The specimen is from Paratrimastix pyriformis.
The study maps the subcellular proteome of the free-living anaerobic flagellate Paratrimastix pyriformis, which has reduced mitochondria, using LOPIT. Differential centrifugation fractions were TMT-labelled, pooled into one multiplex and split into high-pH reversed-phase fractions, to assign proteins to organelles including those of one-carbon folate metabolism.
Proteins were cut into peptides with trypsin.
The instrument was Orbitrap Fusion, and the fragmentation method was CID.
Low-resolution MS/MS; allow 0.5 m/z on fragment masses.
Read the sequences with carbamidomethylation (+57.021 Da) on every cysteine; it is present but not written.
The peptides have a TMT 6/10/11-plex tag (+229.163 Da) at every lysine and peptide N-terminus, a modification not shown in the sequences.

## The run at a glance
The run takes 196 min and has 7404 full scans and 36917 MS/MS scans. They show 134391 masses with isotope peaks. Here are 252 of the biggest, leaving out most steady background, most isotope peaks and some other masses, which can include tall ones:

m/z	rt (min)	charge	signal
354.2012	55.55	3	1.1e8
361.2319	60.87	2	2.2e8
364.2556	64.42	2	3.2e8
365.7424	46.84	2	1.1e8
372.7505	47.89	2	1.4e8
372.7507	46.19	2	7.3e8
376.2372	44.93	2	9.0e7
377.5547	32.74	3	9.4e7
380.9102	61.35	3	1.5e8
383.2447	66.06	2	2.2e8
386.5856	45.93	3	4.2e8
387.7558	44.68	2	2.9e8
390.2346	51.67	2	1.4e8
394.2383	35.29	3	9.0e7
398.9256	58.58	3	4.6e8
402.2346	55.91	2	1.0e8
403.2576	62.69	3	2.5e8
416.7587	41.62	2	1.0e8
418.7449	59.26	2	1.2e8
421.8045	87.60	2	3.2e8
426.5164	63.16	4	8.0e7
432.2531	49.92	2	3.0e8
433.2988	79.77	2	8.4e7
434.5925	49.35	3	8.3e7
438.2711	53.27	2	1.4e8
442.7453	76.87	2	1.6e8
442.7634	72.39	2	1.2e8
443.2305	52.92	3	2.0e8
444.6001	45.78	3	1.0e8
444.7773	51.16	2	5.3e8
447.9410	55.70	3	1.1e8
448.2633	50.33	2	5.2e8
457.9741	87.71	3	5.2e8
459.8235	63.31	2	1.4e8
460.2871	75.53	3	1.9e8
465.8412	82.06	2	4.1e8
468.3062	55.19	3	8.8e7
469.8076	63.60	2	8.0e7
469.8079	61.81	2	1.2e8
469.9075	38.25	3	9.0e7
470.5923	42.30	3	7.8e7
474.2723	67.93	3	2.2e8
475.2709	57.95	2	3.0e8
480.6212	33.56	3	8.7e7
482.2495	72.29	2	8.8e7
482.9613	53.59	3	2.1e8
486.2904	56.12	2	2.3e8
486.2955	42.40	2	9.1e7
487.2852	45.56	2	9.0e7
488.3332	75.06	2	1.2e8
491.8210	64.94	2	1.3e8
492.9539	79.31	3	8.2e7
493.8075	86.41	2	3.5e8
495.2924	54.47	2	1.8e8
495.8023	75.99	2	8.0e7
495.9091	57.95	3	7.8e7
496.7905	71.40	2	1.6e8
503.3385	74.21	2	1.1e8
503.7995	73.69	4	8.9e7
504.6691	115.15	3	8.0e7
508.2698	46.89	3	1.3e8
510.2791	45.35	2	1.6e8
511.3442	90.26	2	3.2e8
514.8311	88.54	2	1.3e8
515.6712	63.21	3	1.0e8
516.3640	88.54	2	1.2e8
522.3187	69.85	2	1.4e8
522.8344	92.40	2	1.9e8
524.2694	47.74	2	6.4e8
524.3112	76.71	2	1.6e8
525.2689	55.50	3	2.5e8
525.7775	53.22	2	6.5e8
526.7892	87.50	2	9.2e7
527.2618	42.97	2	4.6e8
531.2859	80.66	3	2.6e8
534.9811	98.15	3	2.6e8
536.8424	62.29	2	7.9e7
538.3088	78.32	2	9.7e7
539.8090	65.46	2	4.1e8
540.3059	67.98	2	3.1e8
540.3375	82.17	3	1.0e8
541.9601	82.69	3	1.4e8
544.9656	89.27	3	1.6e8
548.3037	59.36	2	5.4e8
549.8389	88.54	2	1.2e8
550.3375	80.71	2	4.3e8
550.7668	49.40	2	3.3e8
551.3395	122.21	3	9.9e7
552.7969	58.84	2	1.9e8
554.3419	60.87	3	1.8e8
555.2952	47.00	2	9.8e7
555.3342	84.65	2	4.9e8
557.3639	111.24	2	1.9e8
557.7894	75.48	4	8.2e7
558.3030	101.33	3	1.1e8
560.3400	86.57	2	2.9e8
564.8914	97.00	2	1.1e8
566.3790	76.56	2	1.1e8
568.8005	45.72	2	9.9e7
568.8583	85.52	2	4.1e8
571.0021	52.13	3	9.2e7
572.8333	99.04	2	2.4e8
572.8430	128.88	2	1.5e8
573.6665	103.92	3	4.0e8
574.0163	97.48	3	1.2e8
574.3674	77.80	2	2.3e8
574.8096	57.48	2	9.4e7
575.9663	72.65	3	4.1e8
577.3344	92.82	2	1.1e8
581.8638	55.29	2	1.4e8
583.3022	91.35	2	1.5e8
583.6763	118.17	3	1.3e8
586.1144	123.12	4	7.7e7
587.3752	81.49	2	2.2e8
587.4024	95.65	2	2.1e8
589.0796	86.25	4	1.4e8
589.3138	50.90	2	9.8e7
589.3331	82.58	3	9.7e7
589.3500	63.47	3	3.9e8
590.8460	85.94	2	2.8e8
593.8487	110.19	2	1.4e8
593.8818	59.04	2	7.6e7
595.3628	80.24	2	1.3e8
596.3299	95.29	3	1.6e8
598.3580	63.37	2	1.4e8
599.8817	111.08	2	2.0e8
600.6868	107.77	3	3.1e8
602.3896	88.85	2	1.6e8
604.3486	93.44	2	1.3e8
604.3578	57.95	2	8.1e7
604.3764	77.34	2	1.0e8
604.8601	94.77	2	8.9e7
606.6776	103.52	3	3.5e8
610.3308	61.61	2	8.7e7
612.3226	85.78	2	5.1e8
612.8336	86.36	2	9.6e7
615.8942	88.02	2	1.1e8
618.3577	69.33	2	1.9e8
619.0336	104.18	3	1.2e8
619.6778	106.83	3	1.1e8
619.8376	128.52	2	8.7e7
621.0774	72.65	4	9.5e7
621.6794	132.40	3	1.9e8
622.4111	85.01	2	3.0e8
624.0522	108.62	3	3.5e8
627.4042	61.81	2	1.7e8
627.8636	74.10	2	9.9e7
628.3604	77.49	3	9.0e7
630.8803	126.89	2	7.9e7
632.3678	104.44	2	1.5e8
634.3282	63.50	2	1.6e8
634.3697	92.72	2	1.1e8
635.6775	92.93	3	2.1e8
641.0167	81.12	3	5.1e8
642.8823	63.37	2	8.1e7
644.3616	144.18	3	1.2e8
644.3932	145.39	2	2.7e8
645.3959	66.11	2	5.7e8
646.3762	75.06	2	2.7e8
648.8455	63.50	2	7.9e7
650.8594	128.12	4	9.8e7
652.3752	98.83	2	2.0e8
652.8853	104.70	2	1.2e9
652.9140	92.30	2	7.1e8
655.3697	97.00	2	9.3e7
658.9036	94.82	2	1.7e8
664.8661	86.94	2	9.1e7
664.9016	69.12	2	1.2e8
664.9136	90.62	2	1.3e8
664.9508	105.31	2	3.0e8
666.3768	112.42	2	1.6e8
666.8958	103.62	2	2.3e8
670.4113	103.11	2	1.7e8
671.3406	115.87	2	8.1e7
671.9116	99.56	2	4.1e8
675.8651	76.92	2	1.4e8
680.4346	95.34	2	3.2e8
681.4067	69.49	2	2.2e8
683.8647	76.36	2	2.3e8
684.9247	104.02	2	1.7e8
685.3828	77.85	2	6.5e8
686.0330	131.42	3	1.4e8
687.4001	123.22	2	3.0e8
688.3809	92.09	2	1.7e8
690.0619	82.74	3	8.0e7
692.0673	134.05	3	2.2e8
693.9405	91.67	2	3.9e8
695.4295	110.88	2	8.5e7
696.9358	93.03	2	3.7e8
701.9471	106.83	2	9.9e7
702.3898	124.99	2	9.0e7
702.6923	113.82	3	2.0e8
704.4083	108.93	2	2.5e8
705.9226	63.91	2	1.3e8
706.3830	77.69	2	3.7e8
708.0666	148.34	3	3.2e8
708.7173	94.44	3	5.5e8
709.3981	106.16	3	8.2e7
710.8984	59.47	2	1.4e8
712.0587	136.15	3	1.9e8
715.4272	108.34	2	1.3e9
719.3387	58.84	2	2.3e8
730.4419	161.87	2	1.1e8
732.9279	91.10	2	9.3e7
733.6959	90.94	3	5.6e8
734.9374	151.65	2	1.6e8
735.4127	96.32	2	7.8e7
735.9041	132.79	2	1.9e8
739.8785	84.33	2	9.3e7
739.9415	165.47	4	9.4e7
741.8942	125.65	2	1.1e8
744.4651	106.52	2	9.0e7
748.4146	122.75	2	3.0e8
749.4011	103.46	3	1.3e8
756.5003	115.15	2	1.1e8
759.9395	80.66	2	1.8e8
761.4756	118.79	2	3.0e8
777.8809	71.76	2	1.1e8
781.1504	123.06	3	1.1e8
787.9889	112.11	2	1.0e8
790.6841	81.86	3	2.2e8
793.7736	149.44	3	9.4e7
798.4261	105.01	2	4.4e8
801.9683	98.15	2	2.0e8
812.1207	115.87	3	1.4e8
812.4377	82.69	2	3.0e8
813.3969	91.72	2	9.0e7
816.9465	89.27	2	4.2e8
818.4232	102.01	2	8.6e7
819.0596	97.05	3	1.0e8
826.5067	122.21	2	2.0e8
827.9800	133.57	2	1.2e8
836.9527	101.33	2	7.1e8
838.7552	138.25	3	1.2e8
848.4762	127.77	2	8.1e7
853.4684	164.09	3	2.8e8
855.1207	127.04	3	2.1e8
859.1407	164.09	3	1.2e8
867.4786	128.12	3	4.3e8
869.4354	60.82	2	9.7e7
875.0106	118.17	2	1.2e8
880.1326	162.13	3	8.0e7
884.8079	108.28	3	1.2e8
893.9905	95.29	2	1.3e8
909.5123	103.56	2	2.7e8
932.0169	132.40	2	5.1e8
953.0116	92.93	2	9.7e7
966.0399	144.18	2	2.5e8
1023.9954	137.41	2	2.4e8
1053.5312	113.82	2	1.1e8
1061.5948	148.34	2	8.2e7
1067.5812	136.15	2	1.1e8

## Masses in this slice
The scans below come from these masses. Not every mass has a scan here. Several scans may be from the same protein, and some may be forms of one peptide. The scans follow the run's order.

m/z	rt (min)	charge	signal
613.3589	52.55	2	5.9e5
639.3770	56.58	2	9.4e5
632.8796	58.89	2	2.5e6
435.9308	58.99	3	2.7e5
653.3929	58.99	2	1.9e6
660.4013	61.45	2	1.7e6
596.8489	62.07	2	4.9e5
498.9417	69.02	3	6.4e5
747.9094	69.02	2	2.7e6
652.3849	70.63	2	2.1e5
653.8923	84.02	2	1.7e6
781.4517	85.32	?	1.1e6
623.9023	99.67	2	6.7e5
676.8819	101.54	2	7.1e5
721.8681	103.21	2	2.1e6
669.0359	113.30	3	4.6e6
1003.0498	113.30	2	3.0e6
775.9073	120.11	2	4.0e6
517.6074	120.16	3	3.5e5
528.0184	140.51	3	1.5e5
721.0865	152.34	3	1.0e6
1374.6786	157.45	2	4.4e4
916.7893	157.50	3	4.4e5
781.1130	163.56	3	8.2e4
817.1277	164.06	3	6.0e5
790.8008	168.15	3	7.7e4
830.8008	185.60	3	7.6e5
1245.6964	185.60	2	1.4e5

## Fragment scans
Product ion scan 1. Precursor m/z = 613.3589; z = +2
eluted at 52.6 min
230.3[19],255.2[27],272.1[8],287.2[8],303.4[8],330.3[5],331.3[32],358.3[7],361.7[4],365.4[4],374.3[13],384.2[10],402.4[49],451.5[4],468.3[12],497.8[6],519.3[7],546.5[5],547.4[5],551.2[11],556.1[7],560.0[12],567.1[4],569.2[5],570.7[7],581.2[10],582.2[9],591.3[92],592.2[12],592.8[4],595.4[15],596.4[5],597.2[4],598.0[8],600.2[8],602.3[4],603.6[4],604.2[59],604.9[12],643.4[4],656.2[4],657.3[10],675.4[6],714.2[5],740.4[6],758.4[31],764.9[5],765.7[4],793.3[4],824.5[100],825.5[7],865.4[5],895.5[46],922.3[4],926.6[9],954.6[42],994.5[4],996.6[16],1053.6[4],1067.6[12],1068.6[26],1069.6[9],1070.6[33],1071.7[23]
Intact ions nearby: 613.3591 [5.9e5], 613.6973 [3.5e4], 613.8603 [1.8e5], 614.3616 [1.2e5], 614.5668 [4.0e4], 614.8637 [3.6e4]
Leading candidate: TAPASTPVPR, secure, 99%
Fragment annotation: 272.1: y2 | 468.3: y4 | 569.2: y5 | 824.5: y8 | 895.5: y9 | 331.3: b1 | 402.4: b2 | 657.3: b5 | 758.4: b6 | 954.6: b8 | 255.2: y2-NH3 | 384.2: b2-H2O | 740.4: b6-H2O | 303.4: a1 | 374.3: a2 | 926.6: a8 | 604.2: prec-H2O 2+ | 825.5: y8 isotope

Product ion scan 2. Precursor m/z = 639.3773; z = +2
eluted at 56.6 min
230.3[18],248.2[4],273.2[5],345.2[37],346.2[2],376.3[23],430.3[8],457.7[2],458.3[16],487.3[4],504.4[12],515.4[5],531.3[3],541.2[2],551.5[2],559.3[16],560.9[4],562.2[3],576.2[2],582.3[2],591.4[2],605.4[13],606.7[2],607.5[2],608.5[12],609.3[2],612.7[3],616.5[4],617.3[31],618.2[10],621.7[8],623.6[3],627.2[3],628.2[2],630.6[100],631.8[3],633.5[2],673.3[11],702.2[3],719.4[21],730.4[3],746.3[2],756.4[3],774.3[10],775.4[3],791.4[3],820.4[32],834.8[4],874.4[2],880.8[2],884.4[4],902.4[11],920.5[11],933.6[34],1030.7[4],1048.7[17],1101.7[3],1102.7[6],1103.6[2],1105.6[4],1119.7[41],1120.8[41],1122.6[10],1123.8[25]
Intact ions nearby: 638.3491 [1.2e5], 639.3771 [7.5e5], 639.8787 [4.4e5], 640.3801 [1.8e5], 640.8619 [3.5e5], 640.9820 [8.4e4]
Leading candidate: DLTNTQK, secure, 99%
Fragment annotation: 376.3: y1 | 504.4: y2 | 605.4: y3 | 719.4: y4 | 820.4: y5 | 933.6: y6 | 345.2: b1 | 458.3: b2 | 559.3: b3 | 673.3: b4 | 774.3: b5 | 902.4: b6 | 487.3: y2-NH3 | 756.4: b5-H2O | 884.4: b6-H2O | 430.3: a2 | 531.3: a3 | 630.6: prec-H2O 2+ | 775.4: b5 isotope

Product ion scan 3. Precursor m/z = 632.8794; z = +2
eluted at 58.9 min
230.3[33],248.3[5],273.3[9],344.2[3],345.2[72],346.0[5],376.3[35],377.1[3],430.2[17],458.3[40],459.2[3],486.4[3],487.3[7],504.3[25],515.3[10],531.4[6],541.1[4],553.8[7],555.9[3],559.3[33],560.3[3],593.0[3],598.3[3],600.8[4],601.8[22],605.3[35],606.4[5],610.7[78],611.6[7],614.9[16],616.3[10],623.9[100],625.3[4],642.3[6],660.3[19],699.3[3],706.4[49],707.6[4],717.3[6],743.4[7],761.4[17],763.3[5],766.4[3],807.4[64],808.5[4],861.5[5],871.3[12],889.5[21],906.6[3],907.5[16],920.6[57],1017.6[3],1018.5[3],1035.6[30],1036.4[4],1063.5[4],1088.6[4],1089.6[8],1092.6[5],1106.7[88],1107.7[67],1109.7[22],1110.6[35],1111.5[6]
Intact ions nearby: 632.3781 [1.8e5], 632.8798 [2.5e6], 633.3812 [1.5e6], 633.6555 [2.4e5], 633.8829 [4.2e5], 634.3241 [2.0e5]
Leading candidate: DLTTTQK, secure, 99%
Fragment annotation: 376.3: y1 | 504.3: y2 | 605.3: y3 | 706.4: y4 | 807.4: y5 | 920.6: y6 | 345.2: b1 | 458.3: b2 | 559.3: b3 | 660.3: b4 | 761.4: b5 | 889.5: b6 | 486.4: y2-H2O | 487.3: y2-NH3 | 642.3: b4-H2O | 743.4: b5-H2O | 871.3: b6-H2O | 430.2: a2 | 531.4: a3 | 861.5: a6 | 623.9: prec-H2O 2+ | 377.1: y1 isotope | 459.2: b2 isotope | 560.3: b3 isotope | 606.4: y3 isotope | 808.5: y5 isotope

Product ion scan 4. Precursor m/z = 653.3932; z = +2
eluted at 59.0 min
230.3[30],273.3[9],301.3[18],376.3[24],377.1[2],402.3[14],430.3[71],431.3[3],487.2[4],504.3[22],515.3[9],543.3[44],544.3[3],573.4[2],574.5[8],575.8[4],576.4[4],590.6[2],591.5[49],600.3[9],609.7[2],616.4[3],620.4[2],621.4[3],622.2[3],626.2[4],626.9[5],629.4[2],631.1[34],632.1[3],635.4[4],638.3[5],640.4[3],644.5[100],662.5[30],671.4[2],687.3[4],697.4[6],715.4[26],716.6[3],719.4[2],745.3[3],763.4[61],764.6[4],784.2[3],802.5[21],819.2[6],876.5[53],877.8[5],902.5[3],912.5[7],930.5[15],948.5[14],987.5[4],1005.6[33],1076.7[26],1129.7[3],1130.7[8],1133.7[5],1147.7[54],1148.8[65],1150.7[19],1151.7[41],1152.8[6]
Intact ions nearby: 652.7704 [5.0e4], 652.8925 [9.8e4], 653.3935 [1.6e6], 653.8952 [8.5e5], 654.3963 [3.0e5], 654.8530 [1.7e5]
Leading candidate: AELTASQK, secure, 99%
Fragment annotation: 376.3: y1 | 504.3: y2 | 591.5: y3 | 662.5: y4 | 763.4: y5 | 876.5: y6 | 1005.6: y7 | 301.3: b1 | 430.3: b2 | 543.3: b3 | 715.4: b5 | 802.5: b6 | 930.5: b7 | 573.4: y3-H2O | 697.4: b5-H2O | 912.5: b7-H2O | 273.3: a1 | 402.3: a2 | 515.3: a3 | 616.4: a4 | 902.5: a7 | 644.5: prec-H2O 2+ | 377.1: y1 isotope | 431.3: b2 isotope | 544.3: b3 isotope | 764.6: y5 isotope

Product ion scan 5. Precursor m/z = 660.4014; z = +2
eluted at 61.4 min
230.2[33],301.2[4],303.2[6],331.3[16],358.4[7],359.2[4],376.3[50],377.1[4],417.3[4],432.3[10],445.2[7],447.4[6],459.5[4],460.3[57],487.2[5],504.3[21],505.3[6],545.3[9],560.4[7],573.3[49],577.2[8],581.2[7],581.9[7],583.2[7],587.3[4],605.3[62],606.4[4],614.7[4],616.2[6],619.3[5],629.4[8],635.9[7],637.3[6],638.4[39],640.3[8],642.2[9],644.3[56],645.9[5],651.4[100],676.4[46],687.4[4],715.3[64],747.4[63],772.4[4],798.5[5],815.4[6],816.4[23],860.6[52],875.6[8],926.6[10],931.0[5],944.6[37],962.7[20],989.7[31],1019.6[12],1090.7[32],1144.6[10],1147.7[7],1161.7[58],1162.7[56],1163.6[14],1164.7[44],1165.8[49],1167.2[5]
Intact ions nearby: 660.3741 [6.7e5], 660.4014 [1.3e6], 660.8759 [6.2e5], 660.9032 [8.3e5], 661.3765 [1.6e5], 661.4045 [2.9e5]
Leading candidate: TELAATQK, secure, 99%
Fragment annotation: 376.3: y1 | 504.3: y2 | 605.3: y3 | 676.4: y4 | 747.4: y5 | 860.6: y6 | 989.7: y7 | 331.3: b1 | 460.3: b2 | 573.3: b3 | 644.3: b4 | 715.3: b5 | 816.4: b6 | 944.6: b7 | 487.2: y2-NH3 | 587.3: y3-H2O | 798.5: b6-H2O | 926.6: b7-H2O | 303.2: a1 | 432.3: a2 | 545.3: a3 | 687.4: a5 | 651.4: prec-H2O 2+ | 377.1: y1 isotope | 505.3: y2 isotope | 606.4: y3 isotope

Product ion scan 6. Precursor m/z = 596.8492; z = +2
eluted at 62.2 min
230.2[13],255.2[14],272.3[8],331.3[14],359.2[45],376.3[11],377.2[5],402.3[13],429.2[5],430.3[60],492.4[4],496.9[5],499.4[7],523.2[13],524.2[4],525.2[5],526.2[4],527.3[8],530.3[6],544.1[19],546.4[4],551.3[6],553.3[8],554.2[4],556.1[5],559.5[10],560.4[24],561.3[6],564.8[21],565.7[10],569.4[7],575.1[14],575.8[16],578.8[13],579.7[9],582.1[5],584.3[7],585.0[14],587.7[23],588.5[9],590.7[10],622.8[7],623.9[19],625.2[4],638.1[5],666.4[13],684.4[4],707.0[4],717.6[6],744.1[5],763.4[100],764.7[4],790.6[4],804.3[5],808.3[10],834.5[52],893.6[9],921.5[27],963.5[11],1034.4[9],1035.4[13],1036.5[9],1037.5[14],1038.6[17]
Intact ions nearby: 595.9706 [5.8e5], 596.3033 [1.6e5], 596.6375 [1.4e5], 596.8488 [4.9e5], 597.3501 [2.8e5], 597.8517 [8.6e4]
Leading candidate: EAPPPSIPR, secure, 99%
Fragment annotation: 272.3: y2 | 569.4: y5 | 666.4: y6 | 763.4: y7 | 834.5: y8 | 359.2: b1 | 430.3: b2 | 527.3: b3 | 921.5: b7 | 551.3: y5-H2O | 331.3: a1 | 402.3: a2 | 499.4: a3 | 587.7: prec-H2O 2+

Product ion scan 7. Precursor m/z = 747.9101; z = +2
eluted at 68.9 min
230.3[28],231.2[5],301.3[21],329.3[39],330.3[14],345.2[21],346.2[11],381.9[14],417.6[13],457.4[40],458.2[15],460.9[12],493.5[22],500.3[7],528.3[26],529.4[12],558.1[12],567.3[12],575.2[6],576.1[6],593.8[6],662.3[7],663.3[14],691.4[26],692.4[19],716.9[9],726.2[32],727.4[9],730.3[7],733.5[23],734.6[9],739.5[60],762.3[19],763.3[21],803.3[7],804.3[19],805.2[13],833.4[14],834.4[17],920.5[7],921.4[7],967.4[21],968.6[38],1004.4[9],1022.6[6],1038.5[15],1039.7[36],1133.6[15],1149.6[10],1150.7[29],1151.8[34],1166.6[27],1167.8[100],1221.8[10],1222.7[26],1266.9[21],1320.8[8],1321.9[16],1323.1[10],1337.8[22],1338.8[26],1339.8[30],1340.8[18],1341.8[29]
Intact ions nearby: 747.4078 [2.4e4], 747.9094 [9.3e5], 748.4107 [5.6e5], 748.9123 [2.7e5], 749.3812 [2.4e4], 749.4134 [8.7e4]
Leading candidate: VQAYAASTEAVR, secure, 99%
Fragment annotation: 345.2: y3 | 662.3: y6 | 733.5: y7 | 804.3: y8 | 967.4: y9 | 1038.5: y10 | 1166.6: y11 | 329.3: b1 | 457.4: b2 | 528.3: b3 | 691.4: b4 | 920.5: b7 | 1150.7: b9 | 1221.8: b10 | 1320.8: b11 | 1149.6: y11-NH3 | 1133.6: b9-NH3 | 301.3: a1 | 500.3: a3 | 458.2: b2 isotope | 529.4: b3 isotope | 734.6: y7 isotope | 805.2: y8 isotope

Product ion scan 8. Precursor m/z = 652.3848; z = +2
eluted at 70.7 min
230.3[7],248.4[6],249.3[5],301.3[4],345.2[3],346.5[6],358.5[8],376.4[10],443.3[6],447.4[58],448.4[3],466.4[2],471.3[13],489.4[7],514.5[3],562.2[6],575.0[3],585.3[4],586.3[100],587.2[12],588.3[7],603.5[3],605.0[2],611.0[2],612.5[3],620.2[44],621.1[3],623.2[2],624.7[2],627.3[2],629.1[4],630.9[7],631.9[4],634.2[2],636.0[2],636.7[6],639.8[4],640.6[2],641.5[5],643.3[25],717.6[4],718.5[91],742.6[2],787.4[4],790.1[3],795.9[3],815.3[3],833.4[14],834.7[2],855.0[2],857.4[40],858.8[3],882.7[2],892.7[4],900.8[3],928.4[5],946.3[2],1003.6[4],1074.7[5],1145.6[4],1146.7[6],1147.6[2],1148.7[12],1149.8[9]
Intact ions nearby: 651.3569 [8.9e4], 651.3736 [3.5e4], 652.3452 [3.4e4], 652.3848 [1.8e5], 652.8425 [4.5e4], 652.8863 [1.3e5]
Leading candidate: no peptide assigned

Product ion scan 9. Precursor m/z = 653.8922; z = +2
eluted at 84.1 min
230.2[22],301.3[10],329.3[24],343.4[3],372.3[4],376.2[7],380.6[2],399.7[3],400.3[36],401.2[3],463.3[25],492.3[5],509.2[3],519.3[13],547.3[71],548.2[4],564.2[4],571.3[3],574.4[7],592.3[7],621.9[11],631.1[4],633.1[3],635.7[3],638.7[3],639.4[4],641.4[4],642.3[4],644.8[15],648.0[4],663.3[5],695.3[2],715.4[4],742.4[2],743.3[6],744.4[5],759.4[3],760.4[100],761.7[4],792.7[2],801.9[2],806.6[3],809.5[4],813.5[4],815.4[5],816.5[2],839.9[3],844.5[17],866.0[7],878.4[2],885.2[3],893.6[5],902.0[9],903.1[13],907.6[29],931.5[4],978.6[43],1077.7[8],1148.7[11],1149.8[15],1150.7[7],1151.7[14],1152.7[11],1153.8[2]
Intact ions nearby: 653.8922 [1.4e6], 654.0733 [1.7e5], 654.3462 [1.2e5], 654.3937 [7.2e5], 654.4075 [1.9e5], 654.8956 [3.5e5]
Leading candidate: VAFPAESK, secure, 99%
Fragment annotation: 376.2: y1 | 463.3: y2 | 592.3: y3 | 663.3: y4 | 760.4: y5 | 907.6: y6 | 978.6: y7 | 329.3: b1 | 400.3: b2 | 547.3: b3 | 715.4: b5 | 844.5: b6 | 931.5: b7 | 574.4: y3-H2O | 742.4: y5-H2O | 301.3: a1 | 372.3: a2 | 519.3: a3 | 644.8: prec-H2O 2+ | 401.2: b2 isotope | 548.2: b3 isotope

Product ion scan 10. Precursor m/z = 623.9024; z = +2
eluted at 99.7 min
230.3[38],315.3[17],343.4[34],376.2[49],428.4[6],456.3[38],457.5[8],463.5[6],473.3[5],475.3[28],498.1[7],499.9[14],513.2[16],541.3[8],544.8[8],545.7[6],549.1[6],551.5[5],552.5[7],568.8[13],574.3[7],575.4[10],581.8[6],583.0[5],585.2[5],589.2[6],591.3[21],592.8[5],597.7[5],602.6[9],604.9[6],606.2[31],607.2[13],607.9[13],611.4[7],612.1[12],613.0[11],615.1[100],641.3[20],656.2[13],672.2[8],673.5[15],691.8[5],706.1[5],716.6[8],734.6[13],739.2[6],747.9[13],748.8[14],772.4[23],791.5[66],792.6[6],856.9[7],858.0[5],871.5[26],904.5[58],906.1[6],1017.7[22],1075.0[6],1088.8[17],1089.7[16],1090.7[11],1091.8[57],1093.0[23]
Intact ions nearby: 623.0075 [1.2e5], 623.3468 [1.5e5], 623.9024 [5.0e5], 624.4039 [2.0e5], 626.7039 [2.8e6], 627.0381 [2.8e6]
Leading candidate: LLGQMVK, secure, 99%
Fragment annotation: 376.2: y1 | 475.3: y2 | 606.2: y3 | 791.5: y5 | 904.5: y6 | 343.4: b1 | 456.3: b2 | 513.2: b3 | 641.3: b4 | 772.4: b5 | 871.5: b6 | 315.3: a1 | 428.4: a2 | 615.1: prec-H2O 2+ | 457.5: b2 isotope | 607.2: y3 isotope | 792.6: y5 isotope

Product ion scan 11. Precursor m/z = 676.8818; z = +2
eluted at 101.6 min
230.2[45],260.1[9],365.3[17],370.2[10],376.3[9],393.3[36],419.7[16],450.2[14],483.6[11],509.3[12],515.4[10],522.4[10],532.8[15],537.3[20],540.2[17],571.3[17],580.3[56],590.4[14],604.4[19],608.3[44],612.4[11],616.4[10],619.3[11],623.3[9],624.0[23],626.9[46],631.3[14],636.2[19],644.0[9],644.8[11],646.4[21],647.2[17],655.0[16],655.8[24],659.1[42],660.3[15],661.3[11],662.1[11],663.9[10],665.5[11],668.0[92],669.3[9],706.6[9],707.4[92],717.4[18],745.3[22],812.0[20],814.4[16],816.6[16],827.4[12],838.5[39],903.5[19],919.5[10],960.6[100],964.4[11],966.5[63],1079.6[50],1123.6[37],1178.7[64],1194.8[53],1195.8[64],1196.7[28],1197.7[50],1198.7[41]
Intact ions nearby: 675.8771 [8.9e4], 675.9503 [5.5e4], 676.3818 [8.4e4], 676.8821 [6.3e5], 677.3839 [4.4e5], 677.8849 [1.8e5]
Leading candidate: YGSAVMQLVR, secure, 99%
Fragment annotation: 515.4: y4 | 646.4: y5 | 816.6: y7 | 903.5: y8 | 960.6: y9 | 393.3: b1 | 450.2: b2 | 537.3: b3 | 608.3: b4 | 707.4: b5 | 838.5: b6 | 966.5: b7 | 1079.6: b8 | 1178.7: b9 | 370.2: y3-NH3 | 590.4: b4-H2O | 365.3: a1 | 509.3: a3 | 580.3: a4 | 668.0: prec-H2O 2+

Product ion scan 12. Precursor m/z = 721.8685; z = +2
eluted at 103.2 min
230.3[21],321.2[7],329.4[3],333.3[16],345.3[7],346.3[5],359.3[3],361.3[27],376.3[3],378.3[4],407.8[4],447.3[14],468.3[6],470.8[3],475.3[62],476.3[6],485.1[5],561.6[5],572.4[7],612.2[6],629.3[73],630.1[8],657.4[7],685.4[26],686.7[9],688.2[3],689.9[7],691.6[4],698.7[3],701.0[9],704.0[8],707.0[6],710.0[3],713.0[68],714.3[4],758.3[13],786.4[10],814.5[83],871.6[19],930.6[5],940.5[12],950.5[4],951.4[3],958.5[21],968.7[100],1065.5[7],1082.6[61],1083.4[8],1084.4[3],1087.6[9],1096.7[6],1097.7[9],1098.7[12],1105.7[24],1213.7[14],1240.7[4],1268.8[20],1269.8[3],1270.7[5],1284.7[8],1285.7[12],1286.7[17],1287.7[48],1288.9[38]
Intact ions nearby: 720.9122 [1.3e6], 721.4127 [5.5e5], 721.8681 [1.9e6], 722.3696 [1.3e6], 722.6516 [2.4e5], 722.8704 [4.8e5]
Leading candidate: MNPLEGSFYR, secure, 99%
Fragment annotation: 629.3: y5 | 758.3: y6 | 968.7: y8 | 1082.6: y9 | 361.3: b1 | 475.3: b2 | 685.4: b4 | 814.5: b5 | 958.5: b7 | 1105.7: b8 | 1268.8: b9 | 321.2: y2-NH3 | 468.3: y3-NH3 | 950.5: y8-H2O | 1065.5: y9-NH3 | 940.5: b7-H2O | 1087.6: b8-H2O | 333.3: a1 | 447.3: a2 | 657.4: a4 | 930.6: a7 | 1240.7: a9 | 871.6: y7 or b6 | 713.0: prec-H2O 2+ | 476.3: b2 isotope | 630.1: y5 isotope | 1083.4: y9 isotope | 1269.8: b9 isotope

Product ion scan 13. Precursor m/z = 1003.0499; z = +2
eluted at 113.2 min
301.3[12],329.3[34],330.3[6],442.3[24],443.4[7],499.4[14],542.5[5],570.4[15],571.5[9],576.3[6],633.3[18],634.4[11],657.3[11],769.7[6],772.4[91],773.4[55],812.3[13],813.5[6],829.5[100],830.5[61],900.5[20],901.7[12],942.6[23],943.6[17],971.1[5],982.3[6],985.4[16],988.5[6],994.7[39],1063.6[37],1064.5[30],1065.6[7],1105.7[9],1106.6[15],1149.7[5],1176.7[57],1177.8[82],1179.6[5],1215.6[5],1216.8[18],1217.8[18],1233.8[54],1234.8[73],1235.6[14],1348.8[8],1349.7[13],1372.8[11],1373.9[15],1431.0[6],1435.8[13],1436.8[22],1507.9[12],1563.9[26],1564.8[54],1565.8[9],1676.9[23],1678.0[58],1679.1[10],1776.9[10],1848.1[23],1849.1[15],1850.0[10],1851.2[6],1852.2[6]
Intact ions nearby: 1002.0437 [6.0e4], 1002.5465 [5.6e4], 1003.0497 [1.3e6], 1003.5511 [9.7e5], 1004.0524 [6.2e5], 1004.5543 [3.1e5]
Leading candidate: VIGASDQYLPVGGSGLSR, secure, 99%
Fragment annotation: 576.3: y6 | 633.3: y7 | 829.5: y9 | 942.6: y10 | 1105.7: y11 | 1233.8: y12 | 1348.8: y13 | 1435.8: y14 | 1563.9: y16 | 1676.9: y17 | 329.3: b1 | 442.3: b2 | 499.4: b3 | 570.4: b4 | 657.3: b5 | 772.4: b6 | 900.5: b7 | 1063.6: b8 | 1176.7: b9 | 1372.8: b11 | 1215.6: y12-H2O | 1216.8: y12-NH3 | 301.3: a1 | 542.5: a4 | 443.4: b2 isotope | 773.4: b6 isotope | 830.5: y9 isotope | 943.6: y10 isotope | 1064.5: b8 isotope

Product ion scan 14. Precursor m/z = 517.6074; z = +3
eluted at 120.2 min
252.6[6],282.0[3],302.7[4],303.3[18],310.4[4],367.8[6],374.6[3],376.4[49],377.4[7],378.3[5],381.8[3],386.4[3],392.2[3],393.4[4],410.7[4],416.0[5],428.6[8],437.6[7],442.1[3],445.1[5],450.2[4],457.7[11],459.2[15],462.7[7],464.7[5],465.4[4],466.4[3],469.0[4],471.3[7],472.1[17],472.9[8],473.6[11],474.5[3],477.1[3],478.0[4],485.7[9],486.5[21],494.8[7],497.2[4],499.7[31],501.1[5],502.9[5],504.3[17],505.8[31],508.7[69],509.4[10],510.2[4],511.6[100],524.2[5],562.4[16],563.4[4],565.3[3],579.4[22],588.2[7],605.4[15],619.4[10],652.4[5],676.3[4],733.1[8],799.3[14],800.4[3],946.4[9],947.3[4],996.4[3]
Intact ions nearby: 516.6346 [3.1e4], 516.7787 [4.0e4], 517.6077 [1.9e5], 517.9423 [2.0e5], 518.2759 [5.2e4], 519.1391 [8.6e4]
Leading candidate: FCDFFTQK, secure, 99%
Fragment annotation: 376.4: y1 | 504.3: y2 | 605.4: y3 | 303.3: y3 2+ | 652.4: b3 | 799.3: b4 | 946.4: b5 | 473.6: b5 2+ | 579.4: b7-H2O 2+ or y7-NH3 2+ | 511.6: prec-H2O 3+ | 800.4: b4 isotope | 947.3: b5 isotope

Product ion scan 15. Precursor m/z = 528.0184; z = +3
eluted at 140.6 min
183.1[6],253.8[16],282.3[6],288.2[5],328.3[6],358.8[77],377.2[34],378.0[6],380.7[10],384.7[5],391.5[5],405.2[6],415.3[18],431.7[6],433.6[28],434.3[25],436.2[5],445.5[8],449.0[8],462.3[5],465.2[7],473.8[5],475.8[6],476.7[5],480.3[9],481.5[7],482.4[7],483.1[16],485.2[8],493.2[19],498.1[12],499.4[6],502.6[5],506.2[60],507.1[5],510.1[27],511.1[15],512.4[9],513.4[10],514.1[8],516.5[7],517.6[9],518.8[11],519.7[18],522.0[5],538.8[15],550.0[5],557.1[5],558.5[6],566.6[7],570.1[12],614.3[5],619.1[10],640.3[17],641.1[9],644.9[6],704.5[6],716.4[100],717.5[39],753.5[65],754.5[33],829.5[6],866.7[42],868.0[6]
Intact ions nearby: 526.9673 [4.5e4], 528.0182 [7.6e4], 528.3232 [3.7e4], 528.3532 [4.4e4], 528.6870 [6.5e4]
Leading candidate: IALLLLPLPPHR, probable, 95%
Fragment annotation: 506.2: y4 | 253.8: y4 2+ | 619.1: y5 | 716.4: y6 | 358.8: y6 2+ | 829.5: y7 | 415.3: y7 2+ | 640.3: b4 | 753.5: b5 | 377.2: b5 2+ | 866.7: b6 | 433.6: b6 2+ | 482.4: b7 2+ | 538.8: b8 2+ | 704.5: b11 2+ | 507.1: y4 isotope | 717.5: y6 isotope | 754.5: b5 isotope

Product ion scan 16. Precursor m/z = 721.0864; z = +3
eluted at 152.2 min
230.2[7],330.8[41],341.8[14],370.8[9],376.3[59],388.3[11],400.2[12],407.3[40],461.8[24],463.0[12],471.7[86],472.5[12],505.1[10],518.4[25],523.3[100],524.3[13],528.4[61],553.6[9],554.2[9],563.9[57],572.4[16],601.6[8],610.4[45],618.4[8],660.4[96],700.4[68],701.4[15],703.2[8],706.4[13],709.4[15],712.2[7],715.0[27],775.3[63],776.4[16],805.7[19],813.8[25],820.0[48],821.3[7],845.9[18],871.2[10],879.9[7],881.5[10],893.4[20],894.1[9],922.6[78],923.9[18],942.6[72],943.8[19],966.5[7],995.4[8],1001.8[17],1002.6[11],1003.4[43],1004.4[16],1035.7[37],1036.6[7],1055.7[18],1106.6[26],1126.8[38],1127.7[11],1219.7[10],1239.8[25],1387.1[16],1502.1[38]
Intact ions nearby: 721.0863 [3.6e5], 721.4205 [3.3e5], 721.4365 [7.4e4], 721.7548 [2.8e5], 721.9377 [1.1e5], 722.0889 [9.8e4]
Leading candidate: GLATQIELALFDHFK, secure, 99%
Fragment annotation: 376.3: y1 | 523.3: y2 | 660.4: y3 | 330.8: y3 2+ | 775.3: y4 | 388.3: y4 2+ | 922.6: y5 | 461.8: y5 2+ | 1035.7: y6 | 518.4: y6 2+ | 1106.6: y7 | 554.2: y7 2+ | 1219.7: y8 | 610.4: y8 2+ | 845.9: y12 2+ | 881.5: y13 2+ | 400.2: b2 | 572.4: b4 | 700.4: b5 | 813.8: b6 | 942.6: b7 | 471.7: b7 2+ | 1055.7: b8 | 528.4: b8 2+ | 1126.8: b9 | 563.9: b9 2+ | 1239.8: b10 | 1387.1: b11 | 1502.1: b12 | 820.0: b13 2+ | 893.4: b14 2+ | 601.6: y8-H2O 2+ | 407.3: y8 3+ or b6 2+ | 524.3: y2 isotope | 701.4: b5 isotope | 776.4: y4 isotope | 1036.6: y6 isotope | 1127.7: b9 isotope

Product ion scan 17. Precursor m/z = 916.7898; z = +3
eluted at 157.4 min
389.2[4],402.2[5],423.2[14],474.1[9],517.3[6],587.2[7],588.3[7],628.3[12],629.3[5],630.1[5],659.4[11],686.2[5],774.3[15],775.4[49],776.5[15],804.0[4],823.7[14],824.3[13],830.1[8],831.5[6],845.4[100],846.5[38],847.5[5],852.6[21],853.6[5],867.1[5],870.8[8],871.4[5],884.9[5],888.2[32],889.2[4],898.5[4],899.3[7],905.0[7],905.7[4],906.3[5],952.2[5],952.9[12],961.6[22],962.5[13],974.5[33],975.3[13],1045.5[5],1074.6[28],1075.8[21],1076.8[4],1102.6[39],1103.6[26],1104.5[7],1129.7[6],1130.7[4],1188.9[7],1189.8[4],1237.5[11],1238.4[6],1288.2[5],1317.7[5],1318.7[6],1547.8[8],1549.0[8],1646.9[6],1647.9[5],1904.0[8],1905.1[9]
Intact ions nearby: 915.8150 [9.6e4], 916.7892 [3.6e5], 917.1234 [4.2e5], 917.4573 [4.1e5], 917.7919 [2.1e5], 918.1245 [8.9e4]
Leading candidate: GDLLFWINEDDVGAEPCAQLTR, secure, 99%
Fragment annotation: 389.2: y3 | 517.3: y4 | 845.4: y7 | 423.2: y7 2+ | 974.5: y8 | 1045.5: y9 | 1102.6: y10 | 402.2: b2 | 628.3: b4 | 775.4: b5 | 961.6: b6 | 1074.6: b7 | 1317.7: b9 | 1547.8: b11 | 774.3: b11 2+ | 1646.9: b12 | 823.7: b12 2+ | 852.6: b13 2+ | 888.2: b14 2+ | 1904.0: b15 | 952.9: b15 2+ | 1237.5: b20 2+ | 629.3: b4 isotope | 776.5: b5 isotope | 846.5: y7 isotope | 962.5: b6 isotope | 1075.8: b7 isotope | 1103.6: y10 isotope | 1549.0: b11 isotope | 1647.9: b12 isotope | 1905.1: b15 isotope

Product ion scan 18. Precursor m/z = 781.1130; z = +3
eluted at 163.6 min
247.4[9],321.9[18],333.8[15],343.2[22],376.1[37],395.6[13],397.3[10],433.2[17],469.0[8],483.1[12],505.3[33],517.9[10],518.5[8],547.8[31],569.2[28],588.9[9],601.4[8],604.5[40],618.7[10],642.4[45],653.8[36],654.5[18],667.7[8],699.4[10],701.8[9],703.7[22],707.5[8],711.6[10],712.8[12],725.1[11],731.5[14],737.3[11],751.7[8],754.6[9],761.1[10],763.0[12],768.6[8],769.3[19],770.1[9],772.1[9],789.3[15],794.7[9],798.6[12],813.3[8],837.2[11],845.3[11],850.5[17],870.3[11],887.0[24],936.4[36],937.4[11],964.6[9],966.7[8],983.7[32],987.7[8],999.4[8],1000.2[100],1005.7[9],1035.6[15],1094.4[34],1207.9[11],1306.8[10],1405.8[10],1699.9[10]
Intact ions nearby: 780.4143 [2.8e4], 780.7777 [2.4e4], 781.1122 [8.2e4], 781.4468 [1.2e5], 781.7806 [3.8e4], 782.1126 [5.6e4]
Leading candidate: IPEPLADELVVFFHEK, secure, 99%
Fragment annotation: 376.1: y1 | 505.3: y2 | 642.4: y3 | 321.9: y3 2+ | 789.3: y4 | 936.4: y5 | 469.0: y5 2+ | 1035.6: y6 | 887.0: y13 2+ | 1000.2: y15 2+ | 343.2: b1 | 569.2: b3 | 333.8: b4 2+ | 1094.4: b8 | 547.8: b8 2+ | 604.5: b9 2+ | 1306.8: b10 | 653.8: b10 2+ | 1405.8: b11 | 703.7: b11 2+ | 1699.9: b13 | 983.7: b15 2+ | 850.5: b6 or b13 2+ | 937.4: y5 isotope

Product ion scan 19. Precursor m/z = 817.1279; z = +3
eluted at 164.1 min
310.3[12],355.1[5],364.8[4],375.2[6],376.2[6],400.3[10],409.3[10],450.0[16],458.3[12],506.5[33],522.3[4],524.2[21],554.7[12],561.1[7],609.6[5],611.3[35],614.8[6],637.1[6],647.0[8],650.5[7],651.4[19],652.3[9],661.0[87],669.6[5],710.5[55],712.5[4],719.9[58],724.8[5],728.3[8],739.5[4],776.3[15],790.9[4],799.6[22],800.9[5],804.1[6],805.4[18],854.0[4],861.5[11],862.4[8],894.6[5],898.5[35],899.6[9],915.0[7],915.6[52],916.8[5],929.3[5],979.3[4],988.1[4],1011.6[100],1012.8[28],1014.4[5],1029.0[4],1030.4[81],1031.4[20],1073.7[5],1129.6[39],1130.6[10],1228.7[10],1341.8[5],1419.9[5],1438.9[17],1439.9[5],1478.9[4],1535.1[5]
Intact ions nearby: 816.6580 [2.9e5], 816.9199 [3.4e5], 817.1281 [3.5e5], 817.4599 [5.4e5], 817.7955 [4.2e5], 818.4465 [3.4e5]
Leading candidate: LWAQAVLPLVVDPEQSVAER, secure, 99%
Fragment annotation: 375.2: y3 | 915.6: y8 | 458.3: y8 2+ | 1030.4: y9 | 1129.6: y10 | 1228.7: y11 | 614.8: y11 2+ | 1341.8: y12 | 1438.9: y13 | 719.9: y13 2+ | 776.3: y14 2+ | 861.5: y16 2+ | 728.3: b4 | 799.6: b5 | 400.3: b5 2+ | 898.5: b6 | 450.0: b6 2+ | 1011.6: b7 | 506.5: b7 2+ | 611.3: b9 2+ | 661.0: b10 2+ | 1419.9: b11 | 710.5: b11 2+ | 1535.1: b12 | 1073.7: b18 2+ | 899.6: b6 isotope | 916.8: y8 isotope | 1012.8: b7 isotope | 1031.4: y9 isotope | 1130.6: y10 isotope | 1439.9: y13 isotope

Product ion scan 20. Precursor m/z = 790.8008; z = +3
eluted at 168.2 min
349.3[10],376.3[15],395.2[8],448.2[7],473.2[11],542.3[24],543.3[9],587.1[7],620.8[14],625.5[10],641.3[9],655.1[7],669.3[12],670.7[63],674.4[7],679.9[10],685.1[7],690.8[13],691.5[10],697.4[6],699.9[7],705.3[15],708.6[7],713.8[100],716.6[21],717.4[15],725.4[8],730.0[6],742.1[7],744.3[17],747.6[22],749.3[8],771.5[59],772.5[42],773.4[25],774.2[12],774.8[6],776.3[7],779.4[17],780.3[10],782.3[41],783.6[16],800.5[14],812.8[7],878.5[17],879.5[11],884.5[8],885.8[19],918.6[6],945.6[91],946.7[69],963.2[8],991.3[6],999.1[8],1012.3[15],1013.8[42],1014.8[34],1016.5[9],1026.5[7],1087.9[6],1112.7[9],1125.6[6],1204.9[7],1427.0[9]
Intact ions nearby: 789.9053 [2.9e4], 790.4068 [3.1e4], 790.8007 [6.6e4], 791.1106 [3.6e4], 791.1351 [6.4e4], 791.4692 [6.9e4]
Leading candidate: VVGLALYPESVEIPLIVSSR, secure, 99%
Fragment annotation: 349.3: y3 | 448.2: y4 | 674.4: y6 | 771.5: y7 | 884.5: y8 | 1013.8: y9 | 1112.7: y10 | 713.8: y13 2+ | 669.3: b5 | 782.3: b6 | 945.6: b7 | 744.3: b12 2+ | 800.5: b13 2+ | 963.2: y18-H2O 2+ | 620.8: b10-H2O 2+ | 670.7: b11-H2O 2+ | 946.7: b7 isotope | 1014.8: y9 isotope

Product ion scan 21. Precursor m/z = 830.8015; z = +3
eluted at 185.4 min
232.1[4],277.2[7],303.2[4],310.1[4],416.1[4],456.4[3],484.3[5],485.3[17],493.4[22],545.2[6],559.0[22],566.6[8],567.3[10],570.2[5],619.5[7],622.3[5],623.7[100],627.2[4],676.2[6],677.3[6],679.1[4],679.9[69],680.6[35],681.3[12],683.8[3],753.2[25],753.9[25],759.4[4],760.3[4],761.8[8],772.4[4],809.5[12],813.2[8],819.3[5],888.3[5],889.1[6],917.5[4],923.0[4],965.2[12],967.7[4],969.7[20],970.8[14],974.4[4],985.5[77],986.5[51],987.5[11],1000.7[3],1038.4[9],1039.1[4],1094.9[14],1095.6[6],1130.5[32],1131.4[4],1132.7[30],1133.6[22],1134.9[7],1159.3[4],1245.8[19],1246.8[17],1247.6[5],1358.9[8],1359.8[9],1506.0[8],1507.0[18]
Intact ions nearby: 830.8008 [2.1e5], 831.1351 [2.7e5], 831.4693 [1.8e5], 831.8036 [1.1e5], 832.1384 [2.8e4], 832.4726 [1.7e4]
Leading candidate: LLYGPPVFEIFPETLEIAGR, secure, 99%
Fragment annotation: 232.1: y2 | 303.2: y3 | 759.4: y7 | 985.5: y9 | 493.4: y9 2+ | 1132.7: y10 | 567.3: y10 2+ | 623.7: y11 2+ | 761.8: y13 2+ | 456.4: b2 | 619.5: b3 | 969.7: b7 | 485.3: b7 2+ | 1358.9: b10 | 679.9: b10 2+ | 1506.0: b11 | 753.9: b11 2+ | 1038.4: b16 2+ | 1094.9: b17 2+ | 1130.5: b18 2+ | 967.7: y9-H2O | 1245.8: y11 or b9 | 970.8: b7 isotope | 986.5: y9 isotope | 1133.6: y10 isotope

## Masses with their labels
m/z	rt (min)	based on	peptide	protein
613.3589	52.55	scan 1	TAPASTPVPR	Non-SMC condensin II complex subunit D3 L homeolog (A0ABQ8V0W3)
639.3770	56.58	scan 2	DLTNTQK	Dynein heavy chain (A0ABQ8U988)
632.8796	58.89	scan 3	DLTTTQK	Dynein heavy chain (A0ABQ8U988)
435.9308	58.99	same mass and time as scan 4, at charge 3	AELTASQK	Dynein heavy chain (A0ABQ8U988)
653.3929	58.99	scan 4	AELTASQK	Dynein heavy chain (A0ABQ8U988)
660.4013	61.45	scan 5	TELAATQK	Dynein heavy chain (A0ABQ8U988)
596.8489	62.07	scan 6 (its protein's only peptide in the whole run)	EAPPPSIPR	Transcription initiation factor TFIID subunit 8 (A0ABQ8USW1) (rests on one peptide)
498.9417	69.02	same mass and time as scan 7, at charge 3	VQAYAASTEAVR	COMPASS component SPP1 (A0ABQ8UI68)
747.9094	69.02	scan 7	VQAYAASTEAVR	COMPASS component SPP1 (A0ABQ8UI68)
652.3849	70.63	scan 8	unassigned	-
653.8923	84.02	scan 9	VAFPAESK	PH domain-containing protein (A0ABQ8USC6)
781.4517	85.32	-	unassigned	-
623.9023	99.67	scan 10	LLGQMVK	Non-SMC condensin II complex subunit D3 L homeolog (A0ABQ8V0W3)
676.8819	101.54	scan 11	YGSAVMQLVR	PH domain-containing protein (A0ABQ8USC6)
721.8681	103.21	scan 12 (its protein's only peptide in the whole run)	MNPLEGSFYR	Uncharacterized protein (A0ABQ8UBX3) (rests on one peptide)
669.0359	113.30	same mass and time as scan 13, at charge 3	VIGASDQYLPVGGSGLSR	Dynein heavy chain (A0ABQ8U988)
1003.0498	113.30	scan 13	VIGASDQYLPVGGSGLSR	Dynein heavy chain (A0ABQ8U988)
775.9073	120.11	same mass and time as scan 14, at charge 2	FCDFFTQK	COMPASS component SPP1 (A0ABQ8UI68)
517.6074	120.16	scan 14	FCDFFTQK	COMPASS component SPP1 (A0ABQ8UI68)
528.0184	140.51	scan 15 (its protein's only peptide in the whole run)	IALLLLPLPPHR	Uncharacterized protein (A0ABQ8UH39) (rests on one peptide)
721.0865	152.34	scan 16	GLATQIELALFDHFK	COMPASS component SPP1 (A0ABQ8UI68)
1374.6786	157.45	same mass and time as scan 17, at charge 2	GDLLFWINEDDVGAEPCAQLTR	Non-SMC condensin II complex subunit D3 L homeolog (A0ABQ8V0W3)
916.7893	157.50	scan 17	GDLLFWINEDDVGAEPCAQLTR	Non-SMC condensin II complex subunit D3 L homeolog (A0ABQ8V0W3)
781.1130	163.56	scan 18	IPEPLADELVVFFHEK	Non-SMC condensin II complex subunit D3 L homeolog (A0ABQ8V0W3)
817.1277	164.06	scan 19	LWAQAVLPLVVDPEQSVAER	Non-SMC condensin II complex subunit D3 L homeolog (A0ABQ8V0W3)
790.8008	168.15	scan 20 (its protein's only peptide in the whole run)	VVGLALYPESVEIPLIVSSR	Uncharacterized protein (A0ABQ8UC47) (rests on one peptide)
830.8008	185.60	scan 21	LLYGPPVFEIFPETLEIAGR	COMPASS component SPP1 (A0ABQ8UI68)
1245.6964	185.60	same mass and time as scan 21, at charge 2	LLYGPPVFEIFPETLEIAGR	COMPASS component SPP1 (A0ABQ8UI68)

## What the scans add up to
- Scans 1, 10, 17, 18 and 19: 5 peptides of Non-SMC condensin II complex subunit D3 L homeolog (PAPYR_733, A0ABQ8V0W3). These scans cover residues 59-74, 960-979, 1710-1716, 1981-1990 and 2605-2626 of its 2655 residues.
- Scans 2, 3, 4, 5 and 13: 5 peptides of Dynein heavy chain (PAPYR_11509, A0ABQ8U988). These scans cover residues 323-330, 699-712, 803-810 and 1034-1051 of its 1203 residues.
- Scans 7, 14, 16 and 21: 4 peptides of COMPASS component SPP1 (PAPYR_6242, A0ABQ8UI68). These scans cover residues 229-255, 418-437 and 484-491 of its 643 residues.
- Scans 9 and 11: 2 peptides of PH domain-containing protein (PAPYR_2006, A0ABQ8USC6). These scans cover residues 85-92 and 456-465 of its 1171 residues.